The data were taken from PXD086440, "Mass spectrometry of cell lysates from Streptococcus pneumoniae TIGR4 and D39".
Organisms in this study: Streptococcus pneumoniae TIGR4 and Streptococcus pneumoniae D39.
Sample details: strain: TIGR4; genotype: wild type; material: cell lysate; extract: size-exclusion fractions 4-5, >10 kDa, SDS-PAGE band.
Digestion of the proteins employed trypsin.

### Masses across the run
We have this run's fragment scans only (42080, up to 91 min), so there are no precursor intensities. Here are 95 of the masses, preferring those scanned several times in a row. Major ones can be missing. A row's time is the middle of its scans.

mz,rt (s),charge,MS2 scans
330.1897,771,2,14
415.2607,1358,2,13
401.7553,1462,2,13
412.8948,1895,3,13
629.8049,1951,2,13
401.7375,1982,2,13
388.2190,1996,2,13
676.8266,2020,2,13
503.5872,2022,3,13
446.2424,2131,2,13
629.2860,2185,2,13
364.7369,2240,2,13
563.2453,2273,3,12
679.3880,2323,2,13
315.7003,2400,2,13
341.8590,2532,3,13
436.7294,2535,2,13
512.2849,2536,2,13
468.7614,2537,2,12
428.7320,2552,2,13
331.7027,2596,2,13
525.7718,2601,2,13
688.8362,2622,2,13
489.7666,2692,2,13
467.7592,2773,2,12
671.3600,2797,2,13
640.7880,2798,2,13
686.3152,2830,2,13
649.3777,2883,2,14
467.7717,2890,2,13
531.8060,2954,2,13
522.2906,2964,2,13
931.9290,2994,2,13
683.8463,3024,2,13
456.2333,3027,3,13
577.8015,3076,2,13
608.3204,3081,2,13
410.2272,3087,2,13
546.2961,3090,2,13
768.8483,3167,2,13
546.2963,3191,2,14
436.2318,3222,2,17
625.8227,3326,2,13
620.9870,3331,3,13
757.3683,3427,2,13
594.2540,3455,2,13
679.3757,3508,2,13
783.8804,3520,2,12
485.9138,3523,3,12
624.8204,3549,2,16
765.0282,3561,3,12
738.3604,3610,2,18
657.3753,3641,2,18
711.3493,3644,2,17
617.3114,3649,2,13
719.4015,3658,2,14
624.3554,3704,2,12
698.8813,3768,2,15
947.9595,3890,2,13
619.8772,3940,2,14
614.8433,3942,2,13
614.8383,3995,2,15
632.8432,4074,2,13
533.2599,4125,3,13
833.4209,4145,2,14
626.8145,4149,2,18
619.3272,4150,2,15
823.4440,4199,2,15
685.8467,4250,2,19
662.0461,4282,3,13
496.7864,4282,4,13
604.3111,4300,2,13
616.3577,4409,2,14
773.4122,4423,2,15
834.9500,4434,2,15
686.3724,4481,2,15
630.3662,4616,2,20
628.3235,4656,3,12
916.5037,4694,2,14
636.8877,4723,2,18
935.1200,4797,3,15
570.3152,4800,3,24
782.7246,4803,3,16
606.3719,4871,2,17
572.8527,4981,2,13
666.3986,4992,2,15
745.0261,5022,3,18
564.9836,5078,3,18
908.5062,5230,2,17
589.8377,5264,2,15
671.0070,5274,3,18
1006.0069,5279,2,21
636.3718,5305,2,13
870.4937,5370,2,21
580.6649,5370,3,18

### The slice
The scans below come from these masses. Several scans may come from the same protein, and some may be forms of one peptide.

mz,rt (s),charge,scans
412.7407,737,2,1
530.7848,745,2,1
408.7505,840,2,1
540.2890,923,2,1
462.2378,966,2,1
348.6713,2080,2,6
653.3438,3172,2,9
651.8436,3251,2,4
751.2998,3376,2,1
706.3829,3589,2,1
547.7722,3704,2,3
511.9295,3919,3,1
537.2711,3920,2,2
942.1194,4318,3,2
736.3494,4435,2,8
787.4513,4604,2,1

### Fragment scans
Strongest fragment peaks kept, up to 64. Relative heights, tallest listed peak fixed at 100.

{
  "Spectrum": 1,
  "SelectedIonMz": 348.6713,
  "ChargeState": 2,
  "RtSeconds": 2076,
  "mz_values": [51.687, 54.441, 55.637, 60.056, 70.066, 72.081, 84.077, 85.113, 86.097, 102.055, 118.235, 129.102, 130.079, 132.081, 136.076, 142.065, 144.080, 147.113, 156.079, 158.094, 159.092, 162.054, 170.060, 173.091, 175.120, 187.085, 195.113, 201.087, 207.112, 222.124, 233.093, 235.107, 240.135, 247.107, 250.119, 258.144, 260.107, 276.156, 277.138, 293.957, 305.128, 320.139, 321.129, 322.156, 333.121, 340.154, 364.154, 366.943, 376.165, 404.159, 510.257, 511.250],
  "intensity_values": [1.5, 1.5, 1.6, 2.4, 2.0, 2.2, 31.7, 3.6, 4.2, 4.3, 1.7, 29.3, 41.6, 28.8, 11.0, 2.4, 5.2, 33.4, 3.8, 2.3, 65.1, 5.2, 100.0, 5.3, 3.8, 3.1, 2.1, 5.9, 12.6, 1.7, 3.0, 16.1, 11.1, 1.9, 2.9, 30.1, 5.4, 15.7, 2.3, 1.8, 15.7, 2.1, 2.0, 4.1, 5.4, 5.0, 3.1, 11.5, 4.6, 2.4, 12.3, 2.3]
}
What each peak is: no assignments
Leading candidate: none found

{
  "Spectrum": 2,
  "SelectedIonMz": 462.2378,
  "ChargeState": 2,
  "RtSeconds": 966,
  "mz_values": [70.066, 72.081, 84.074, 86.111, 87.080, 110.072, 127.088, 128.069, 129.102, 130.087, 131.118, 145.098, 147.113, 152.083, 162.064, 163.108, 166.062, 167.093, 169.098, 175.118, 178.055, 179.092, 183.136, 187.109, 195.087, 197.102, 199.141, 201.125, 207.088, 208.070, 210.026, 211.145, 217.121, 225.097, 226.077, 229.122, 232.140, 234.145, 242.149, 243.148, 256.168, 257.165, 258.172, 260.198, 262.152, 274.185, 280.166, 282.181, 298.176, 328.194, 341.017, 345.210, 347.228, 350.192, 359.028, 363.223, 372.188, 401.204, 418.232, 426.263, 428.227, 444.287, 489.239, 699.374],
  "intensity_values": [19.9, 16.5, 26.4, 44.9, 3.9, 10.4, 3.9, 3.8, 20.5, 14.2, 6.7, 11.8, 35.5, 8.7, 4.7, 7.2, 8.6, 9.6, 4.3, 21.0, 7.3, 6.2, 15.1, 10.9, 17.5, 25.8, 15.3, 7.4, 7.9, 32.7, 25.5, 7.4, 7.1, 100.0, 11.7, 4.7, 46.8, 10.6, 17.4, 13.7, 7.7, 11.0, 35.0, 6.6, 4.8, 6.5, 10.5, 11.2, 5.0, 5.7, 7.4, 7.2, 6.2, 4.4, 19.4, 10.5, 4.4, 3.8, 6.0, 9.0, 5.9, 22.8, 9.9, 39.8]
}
What each peak is:
* 175.118 = y1
* 232.140 = y2
* 489.239 = y5
* 699.374 = y7
* 350.192 = y7^2
* 225.097 = b2
* 207.088 = b2-H2O
* 197.102 = a2
* 282.181 = int. PLA
* 70.066 = imm P
* 110.072 = imm H
Leading candidate: SHPLAADGR
Conf.: 98%

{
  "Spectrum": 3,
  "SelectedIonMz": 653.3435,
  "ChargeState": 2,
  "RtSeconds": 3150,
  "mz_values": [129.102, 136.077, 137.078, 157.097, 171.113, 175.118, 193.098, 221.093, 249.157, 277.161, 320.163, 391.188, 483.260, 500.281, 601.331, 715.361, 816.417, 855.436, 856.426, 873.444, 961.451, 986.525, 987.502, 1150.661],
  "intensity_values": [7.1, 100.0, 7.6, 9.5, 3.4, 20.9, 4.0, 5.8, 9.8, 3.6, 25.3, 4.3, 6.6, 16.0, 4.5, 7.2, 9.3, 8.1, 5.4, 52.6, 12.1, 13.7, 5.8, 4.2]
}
What each peak is:
* 175.118 = y1
* 500.281 = y4
* 601.331 = y5
* 715.361 = y6
* 816.417 = y7
* 873.444 = y8
* 986.525 = y9
* 157.097 = b2
* 320.163 = b3
* 483.260 = y4-NH3
* 855.436 = y8-H2O
* 856.426 = y8-NH3
* 129.102 = a2
* 171.113 = int. LG
* 193.098 = int. GY-CO
* 221.093 = int. GY
* 136.077 = imm Y
* 137.078 = imm Y iso1
Leading candidate: VGYLGTNTPIDR
Conf.: 99%

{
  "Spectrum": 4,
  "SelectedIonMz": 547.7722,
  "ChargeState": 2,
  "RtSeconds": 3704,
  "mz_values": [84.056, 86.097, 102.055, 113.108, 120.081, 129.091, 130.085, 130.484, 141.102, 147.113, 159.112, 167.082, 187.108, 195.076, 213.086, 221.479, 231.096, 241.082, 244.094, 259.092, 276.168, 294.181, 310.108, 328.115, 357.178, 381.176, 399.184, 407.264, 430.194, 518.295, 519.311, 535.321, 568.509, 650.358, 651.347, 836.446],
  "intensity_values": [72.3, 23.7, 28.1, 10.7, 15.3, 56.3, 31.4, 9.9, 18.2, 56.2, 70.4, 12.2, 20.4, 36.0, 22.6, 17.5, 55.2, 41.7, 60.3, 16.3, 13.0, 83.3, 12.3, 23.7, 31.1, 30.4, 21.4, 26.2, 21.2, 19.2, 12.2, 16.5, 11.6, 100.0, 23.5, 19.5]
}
What each peak is:
* 147.113 = y1
* 294.181 = y2
* 407.264 = y3
* 535.321 = y4
* 650.358 = y5
* 836.446 = y7
* 259.092 = b2
* 130.085 = y1-NH3
* 276.168 = y2-H2O
* 518.295 = y4-NH3
* 241.082 = b2-H2O
* 328.115 = b3-H2O
* 102.055 = a1
* 231.096 = a2
* 159.112 = int. SV-CO
* 187.108 = int. SV
* 244.094 = int. DQ
* 357.178 = int. DQL
* 430.194 = int. SVDQ
* 86.097 = imm L/I
* 120.081 = imm F
Leading candidate: EESVDQLFK
Conf.: 99%

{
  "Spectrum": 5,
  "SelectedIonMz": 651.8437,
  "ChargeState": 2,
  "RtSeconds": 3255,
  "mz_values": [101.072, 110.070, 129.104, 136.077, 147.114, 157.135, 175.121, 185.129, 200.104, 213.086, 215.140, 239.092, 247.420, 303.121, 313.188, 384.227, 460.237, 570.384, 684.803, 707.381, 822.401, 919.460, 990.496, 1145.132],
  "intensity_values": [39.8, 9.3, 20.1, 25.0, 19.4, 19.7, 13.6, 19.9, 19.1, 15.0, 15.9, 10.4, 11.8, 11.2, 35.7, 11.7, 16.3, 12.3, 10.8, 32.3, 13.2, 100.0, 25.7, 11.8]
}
What each peak is:
* 175.121 = y1
* 707.381 = y6
* 822.401 = y7
* 919.460 = y8
* 460.237 = y8^2
* 990.496 = y9
* 185.129 = b2
* 313.188 = b3
* 384.227 = b4
* 157.135 = a2
* 200.104 = int. AQ
* 213.086 = int. PD
* 101.072 = imm Q
Leading candidate: LAQAPDFSQVAR
Conf.: 99%

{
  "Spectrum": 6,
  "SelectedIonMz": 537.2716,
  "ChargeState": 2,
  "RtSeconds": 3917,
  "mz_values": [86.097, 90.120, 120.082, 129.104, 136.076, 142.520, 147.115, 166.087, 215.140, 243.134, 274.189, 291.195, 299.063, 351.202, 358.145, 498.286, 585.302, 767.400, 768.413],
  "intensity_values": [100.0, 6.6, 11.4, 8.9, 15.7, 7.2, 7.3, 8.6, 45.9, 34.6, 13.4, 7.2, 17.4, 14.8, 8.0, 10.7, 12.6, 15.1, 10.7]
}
What each peak is:
* 147.115 = y1
* 351.202 = y3
* 585.302 = y5
* 243.134 = b2
* 129.104 = y1-H2O
* 215.140 = a2
* 86.097 = imm L/I
* 120.082 = imm F
Leading candidate: IEVM(+15.99)SFGFK
Conf.: 99%

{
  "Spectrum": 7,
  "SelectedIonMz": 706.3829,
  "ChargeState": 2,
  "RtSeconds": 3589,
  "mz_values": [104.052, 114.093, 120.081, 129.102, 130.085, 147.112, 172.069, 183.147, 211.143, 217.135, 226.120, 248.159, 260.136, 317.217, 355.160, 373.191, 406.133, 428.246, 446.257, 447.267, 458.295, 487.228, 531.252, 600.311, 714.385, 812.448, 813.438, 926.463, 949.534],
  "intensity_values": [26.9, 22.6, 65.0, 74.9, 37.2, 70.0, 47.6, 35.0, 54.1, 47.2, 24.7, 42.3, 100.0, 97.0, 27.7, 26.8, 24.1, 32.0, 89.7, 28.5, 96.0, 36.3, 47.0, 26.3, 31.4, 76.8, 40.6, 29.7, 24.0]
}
What each peak is:
* 147.112 = y1
* 248.159 = y2
* 458.295 = y4
* 812.448 = y7
* 211.143 = b2
* 600.311 = b5
* 129.102 = y1-H2O
* 130.085 = y1-NH3
* 183.147 = a2
* 355.160 = int. PQE
* 487.228 = int. PFQN
* 120.081 = imm F
Leading candidate: LPFQNPQEPLTK
Conf.: 90%

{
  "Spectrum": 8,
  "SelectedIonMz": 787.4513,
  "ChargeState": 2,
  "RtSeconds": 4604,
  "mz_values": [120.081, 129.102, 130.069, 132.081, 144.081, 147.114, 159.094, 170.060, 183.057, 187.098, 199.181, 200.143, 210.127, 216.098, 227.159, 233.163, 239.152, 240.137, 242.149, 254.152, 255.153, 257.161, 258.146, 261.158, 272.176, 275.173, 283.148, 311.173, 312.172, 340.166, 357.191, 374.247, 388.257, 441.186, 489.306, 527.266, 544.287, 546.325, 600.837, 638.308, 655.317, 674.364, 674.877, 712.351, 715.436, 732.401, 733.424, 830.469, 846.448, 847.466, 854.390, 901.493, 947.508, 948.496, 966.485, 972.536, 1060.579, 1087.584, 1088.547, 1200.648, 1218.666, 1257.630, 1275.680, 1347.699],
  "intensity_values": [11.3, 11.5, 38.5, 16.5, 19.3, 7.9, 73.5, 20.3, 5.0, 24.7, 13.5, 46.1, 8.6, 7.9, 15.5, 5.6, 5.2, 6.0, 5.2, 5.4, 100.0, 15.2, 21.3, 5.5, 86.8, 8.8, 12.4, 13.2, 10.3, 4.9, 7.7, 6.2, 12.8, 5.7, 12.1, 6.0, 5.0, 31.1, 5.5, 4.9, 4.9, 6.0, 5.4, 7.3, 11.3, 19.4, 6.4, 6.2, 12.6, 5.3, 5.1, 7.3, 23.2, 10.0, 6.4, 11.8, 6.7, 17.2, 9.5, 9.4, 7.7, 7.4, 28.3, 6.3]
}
What each peak is:
* 715.436 = y6
* 830.469 = y7
* 901.493 = y8
* 972.536 = y9
* 1087.584 = y10
* 544.287 = y10^2
* 1200.648 = y11
* 600.837 = y11^2
* 1347.699 = y12
* 674.364 = y12^2
* 374.247 = b3
* 199.181 = a2
* 120.081 = imm F
Leading candidate: ILFLDAADKELVAR
Conf.: 90%

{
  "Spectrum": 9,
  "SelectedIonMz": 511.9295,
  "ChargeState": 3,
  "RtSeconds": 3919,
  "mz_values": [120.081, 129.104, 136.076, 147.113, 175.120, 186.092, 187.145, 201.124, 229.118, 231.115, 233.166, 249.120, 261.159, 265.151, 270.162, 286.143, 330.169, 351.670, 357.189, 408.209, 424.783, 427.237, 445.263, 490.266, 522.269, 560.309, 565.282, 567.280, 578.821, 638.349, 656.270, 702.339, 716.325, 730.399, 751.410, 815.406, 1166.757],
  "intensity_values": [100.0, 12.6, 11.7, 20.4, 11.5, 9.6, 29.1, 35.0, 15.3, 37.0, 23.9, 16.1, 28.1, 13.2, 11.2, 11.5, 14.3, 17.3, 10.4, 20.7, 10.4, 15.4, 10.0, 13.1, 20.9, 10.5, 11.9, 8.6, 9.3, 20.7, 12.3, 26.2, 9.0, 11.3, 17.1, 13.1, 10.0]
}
What each peak is:
* 175.120 = y1
* 565.282 = y4
* 702.339 = y5
* 351.670 = y5^2
* 815.406 = y6
* 408.209 = y6^2
* 522.269 = y8^2
* 578.821 = y9^2
* 249.120 = a2
* 330.169 = int. TLD
* 120.081 = imm F
Leading candidate: EFTLDIIHDM(+15.99)KR
Conf.: 99%

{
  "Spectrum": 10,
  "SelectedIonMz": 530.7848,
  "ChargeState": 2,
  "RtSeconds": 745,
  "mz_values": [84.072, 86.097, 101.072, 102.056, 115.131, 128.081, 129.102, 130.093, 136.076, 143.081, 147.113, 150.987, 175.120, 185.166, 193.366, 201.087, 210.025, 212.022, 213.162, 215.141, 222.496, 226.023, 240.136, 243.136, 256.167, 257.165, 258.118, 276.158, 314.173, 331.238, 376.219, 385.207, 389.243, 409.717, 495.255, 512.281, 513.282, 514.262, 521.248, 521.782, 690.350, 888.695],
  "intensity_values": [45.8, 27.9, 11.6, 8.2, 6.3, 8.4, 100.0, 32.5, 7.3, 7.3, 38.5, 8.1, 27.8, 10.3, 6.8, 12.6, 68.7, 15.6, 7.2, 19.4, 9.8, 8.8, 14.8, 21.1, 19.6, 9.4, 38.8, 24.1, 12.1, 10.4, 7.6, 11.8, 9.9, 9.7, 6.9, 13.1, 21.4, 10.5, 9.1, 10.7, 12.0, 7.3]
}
What each peak is: no assignments
Leading candidate: unidentified

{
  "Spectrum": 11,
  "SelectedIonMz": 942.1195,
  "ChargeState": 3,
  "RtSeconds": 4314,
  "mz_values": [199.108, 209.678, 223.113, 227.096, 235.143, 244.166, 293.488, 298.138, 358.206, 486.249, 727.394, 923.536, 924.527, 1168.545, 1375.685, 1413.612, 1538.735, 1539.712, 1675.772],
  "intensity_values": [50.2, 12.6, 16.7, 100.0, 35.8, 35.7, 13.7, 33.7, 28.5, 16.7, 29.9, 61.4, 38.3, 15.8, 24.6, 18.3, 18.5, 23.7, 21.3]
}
What each peak is:
* 244.166 = y2
* 358.206 = y3
* 923.536 = y8
* 1375.685 = y11
* 1538.735 = y12
* 1675.772 = y13
* 1168.545 = y21^2
* 235.143 = a2
* 298.138 = int. PEA
Leading candidate: VYPEAGASGGFIHYC(+57.02)EYPVLQQNPK
Conf.: 90%

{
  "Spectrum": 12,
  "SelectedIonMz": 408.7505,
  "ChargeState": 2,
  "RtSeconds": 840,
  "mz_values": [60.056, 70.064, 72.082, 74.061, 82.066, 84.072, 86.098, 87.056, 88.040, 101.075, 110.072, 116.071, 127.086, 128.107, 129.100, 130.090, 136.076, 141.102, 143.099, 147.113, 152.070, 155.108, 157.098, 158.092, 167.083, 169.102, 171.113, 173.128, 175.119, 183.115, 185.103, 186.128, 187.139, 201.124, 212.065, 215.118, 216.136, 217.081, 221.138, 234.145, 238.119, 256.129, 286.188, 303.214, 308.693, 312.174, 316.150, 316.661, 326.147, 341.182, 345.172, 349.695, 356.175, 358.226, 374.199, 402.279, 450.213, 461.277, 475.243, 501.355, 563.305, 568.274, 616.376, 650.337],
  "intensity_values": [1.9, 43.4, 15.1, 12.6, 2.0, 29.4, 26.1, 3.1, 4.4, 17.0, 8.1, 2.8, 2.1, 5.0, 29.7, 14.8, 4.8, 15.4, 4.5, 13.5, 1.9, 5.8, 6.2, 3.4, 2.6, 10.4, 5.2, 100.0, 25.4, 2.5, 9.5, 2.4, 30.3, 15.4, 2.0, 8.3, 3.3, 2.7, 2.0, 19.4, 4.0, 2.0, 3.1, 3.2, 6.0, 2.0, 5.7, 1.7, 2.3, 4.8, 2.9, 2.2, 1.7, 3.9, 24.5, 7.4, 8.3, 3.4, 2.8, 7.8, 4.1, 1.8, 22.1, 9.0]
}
What each peak is:
* 175.119 = y1
* 303.214 = y2
* 402.279 = y3
* 501.355 = y4
* 616.376 = y5
* 308.693 = y5^2
* 358.226 = y6^2
* 201.124 = b2
* 316.150 = b3
* 158.092 = y1-NH3
* 286.188 = y2-NH3
* 183.115 = b2-H2O
* 74.061 = a1
* 173.128 = a2
* 72.082 = imm V
* 88.040 = imm D
Leading candidate: TVDVVKR
Conf.: 99%

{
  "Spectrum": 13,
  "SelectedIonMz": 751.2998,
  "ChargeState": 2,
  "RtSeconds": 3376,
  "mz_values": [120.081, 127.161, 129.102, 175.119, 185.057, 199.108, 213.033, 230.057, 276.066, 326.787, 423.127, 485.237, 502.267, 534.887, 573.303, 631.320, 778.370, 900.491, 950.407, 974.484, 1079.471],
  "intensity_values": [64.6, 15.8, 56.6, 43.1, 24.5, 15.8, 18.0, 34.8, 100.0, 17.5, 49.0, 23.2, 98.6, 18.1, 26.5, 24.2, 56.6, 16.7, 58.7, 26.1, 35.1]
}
What each peak is:
* 175.119 = y1
* 502.267 = y4
* 778.370 = y6
* 950.407 = y8
* 1079.471 = y9
* 276.066 = b2
* 423.127 = b3
* 485.237 = y4-NH3
* 199.108 = int. PT
* 120.081 = imm F
Leading candidate: C(+57.02)DFEGDFEPTER
Conf.: 99%

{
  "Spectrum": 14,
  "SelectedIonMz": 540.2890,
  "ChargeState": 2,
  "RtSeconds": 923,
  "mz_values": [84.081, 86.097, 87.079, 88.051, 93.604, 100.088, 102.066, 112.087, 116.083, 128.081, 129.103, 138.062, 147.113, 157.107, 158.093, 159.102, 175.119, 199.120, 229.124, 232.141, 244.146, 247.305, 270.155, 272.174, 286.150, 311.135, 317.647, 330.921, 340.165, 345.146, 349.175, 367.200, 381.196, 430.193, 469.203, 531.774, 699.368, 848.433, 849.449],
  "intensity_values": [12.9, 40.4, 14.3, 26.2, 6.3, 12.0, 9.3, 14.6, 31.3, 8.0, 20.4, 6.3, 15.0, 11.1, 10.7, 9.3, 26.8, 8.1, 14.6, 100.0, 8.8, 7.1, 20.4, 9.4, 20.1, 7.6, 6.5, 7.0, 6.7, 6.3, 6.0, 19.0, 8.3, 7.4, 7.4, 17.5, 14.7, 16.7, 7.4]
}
Relative to scan 2, this peptide measures about 156.10 Da heavier. Recurring here: scan 2's y1, y2 and y7. Shifted by that mass: scan 2's b2 to 381.196 (b3 here).
What each peak is:
* 175.119 = y1
* 232.141 = y2
* 699.368 = y7
* 381.196 = b3
* 848.433 = b8
* 157.107 = y1-H2O
* 158.093 = y1-NH3
* 531.774 = p-NH3^2
* 86.097 = imm L/I
* 112.087 = imm R-NH3
Leading candidate: RSHPLAADGR
Conf.: 90%

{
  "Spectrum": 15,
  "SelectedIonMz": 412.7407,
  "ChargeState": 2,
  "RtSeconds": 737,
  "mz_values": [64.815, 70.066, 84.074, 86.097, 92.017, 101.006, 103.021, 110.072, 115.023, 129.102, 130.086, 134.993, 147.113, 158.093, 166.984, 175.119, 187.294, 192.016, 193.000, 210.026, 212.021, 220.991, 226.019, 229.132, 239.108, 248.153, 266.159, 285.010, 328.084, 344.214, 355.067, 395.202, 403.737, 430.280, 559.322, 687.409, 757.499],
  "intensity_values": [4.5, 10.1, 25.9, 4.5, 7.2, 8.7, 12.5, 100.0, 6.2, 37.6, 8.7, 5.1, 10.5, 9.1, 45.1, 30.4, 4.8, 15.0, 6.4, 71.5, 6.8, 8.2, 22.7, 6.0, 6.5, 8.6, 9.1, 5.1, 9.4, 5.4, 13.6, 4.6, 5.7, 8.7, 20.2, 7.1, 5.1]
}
What each peak is:
* 175.119 = y1
* 430.280 = y4
* 559.322 = y5
* 687.409 = y6
* 344.214 = y6^2
* 266.159 = b2
* 395.202 = b3
* 158.093 = y1-NH3
* 229.132 = y2-NH3
* 248.153 = b2-H2O
* 403.737 = p-H2O^2
* 86.097 = imm L/I
* 110.072 = imm H
Leading candidate: HKEIAAR
Conf.: 95%

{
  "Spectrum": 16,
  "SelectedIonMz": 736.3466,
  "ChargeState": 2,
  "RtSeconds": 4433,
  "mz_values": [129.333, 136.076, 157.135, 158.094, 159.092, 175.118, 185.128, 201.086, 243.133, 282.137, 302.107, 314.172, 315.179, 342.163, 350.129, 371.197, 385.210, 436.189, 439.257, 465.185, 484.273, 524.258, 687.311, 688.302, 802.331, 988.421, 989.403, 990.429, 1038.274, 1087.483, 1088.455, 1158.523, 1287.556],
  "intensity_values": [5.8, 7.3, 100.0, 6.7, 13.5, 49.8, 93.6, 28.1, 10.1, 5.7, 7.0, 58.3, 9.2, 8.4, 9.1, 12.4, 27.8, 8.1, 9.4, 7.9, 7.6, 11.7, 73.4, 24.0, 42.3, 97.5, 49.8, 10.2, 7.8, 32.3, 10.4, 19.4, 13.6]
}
What each peak is:
* 175.118 = y1
* 687.311 = y5
* 802.331 = y6
* 988.421 = y7
* 1087.483 = y8
* 1158.523 = y9
* 1287.556 = y10
* 185.128 = b2
* 314.172 = b3
* 385.210 = b4
* 484.273 = b5
* 158.094 = y1-NH3
* 436.189 = y3-NH3
* 157.135 = a2
* 201.086 = int. EA
* 243.133 = int. LE
* 136.076 = imm Y
* 159.092 = imm W
Leading candidate: ALEAVWDYAYDR
Conf.: 99%

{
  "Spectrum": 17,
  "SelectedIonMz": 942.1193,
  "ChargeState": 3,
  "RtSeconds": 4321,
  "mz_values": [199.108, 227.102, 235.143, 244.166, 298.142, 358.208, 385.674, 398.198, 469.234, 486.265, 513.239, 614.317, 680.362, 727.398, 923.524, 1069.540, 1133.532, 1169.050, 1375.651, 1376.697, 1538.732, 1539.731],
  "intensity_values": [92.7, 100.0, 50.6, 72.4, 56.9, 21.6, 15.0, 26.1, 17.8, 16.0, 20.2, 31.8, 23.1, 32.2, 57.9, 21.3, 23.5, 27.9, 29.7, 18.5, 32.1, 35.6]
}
The same precursor as scan 11 and at about the same time. Recurring here: scan 11's y2, y3, y8 and y12.
What each peak is:
* 244.166 = y2
* 358.208 = y3
* 486.265 = y4
* 614.317 = y5
* 727.398 = y6
* 923.524 = y8
* 1375.651 = y11
* 1538.732 = y12
* 469.234 = y4-NH3
* 235.143 = a2
* 199.108 = int. PE-CO
* 227.102 = int. PE
* 1539.731 = y12 iso1
Leading candidate: VYPEAGASGGFIHYC(+57.02)EYPVLQQNPK
Conf.: 90%

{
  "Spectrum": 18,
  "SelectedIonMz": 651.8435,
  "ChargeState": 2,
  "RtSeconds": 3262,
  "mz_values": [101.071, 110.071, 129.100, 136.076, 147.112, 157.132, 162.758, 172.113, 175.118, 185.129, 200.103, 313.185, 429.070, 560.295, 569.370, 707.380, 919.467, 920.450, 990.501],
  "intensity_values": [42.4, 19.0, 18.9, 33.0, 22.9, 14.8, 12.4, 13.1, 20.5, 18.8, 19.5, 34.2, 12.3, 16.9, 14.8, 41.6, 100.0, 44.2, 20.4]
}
The same precursor as scan 5 and at about the same time. Shared peaks include scan 5's b2, b3, y1, y6, y8 and y9.
What each peak is:
* 175.118 = y1
* 707.380 = y6
* 919.467 = y8
* 990.501 = y9
* 185.129 = b2
* 313.185 = b3
* 157.132 = a2
* 200.103 = int. AQ
* 101.071 = imm Q
Leading candidate: LAQAPDFSQVAR
Conf.: 90%

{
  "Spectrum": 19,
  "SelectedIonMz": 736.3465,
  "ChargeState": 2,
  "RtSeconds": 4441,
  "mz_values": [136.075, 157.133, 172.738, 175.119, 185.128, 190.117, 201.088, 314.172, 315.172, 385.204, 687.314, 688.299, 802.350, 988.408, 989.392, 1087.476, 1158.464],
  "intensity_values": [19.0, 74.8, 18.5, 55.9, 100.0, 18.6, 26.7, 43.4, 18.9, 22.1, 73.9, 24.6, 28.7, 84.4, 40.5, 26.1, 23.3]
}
The same precursor as scan 16 and at about the same time. Shared peaks include scan 16's b2, b3, b4, y1, y5, y6, y7 and y8.
What each peak is:
* 175.119 = y1
* 687.314 = y5
* 802.350 = y6
* 988.408 = y7
* 1087.476 = y8
* 185.128 = b2
* 314.172 = b3
* 385.204 = b4
* 157.133 = a2
* 201.088 = int. EA
* 136.075 = imm Y
Leading candidate: ALEAVWDYAYDR
Conf.: 99%

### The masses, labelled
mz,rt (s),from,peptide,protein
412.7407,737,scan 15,HKEIAAR,nrdD
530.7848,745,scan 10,unknown,-
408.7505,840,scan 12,TVDVVKR,nrdD
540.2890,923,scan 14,RSHPLAADGR,SPD_1396 (or a close relative)
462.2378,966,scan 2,SHPLAADGR,SPD_1396 (or a close relative)
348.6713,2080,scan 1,unknown,-
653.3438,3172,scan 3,VGYLGTNTPIDR,nrdD
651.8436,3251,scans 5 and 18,LAQAPDFSQVAR,dinG
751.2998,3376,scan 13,C(+57.02)DFEGDFEPTER,nrdD
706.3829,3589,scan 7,LPFQNPQEPLTK,dinG
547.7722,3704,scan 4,EESVDQLFK,nrdD
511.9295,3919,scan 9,EFTLDIIHDM(+15.99)KR,nrdD
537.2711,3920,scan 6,IEVM(+15.99)SFGFK,SPD_1396 (or a close relative)
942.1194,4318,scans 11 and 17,VYPEAGASGGFIHYC(+57.02)EYPVLQQNPK,nrdD
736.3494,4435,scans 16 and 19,ALEAVWDYAYDR,nrdD
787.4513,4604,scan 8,ILFLDAADKELVAR,SPD_1396 (or a close relative)

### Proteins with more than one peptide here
- Scans 2, 6, 8 and 14: 4 peptides of Nucleotide-binding protein SPD_1396 (SPD_1396, Q04JI2). These scans cover residues 90-103, 109-118 and 170-178 of its 296 residues. Each could also come from a close relative.
- Scans 3, 4, 9, 11, 12, 13, 15, 16, 17 and 19: 8 peptides of Anaerobic ribonucleoside-triphosphate reductase (nrdD, A0A0H2ZR20). These scans cover residues 488-496, 529-540, 610-658, 662-673, 687-693 and 711-717 of its 735 residues.
- Scans 5, 7 and 18: 2 peptides of 3'-5' exonuclease DinG (dinG, A0A0H2ZQF3). These scans cover residues 66-77 and 717-728 of its 816 residues.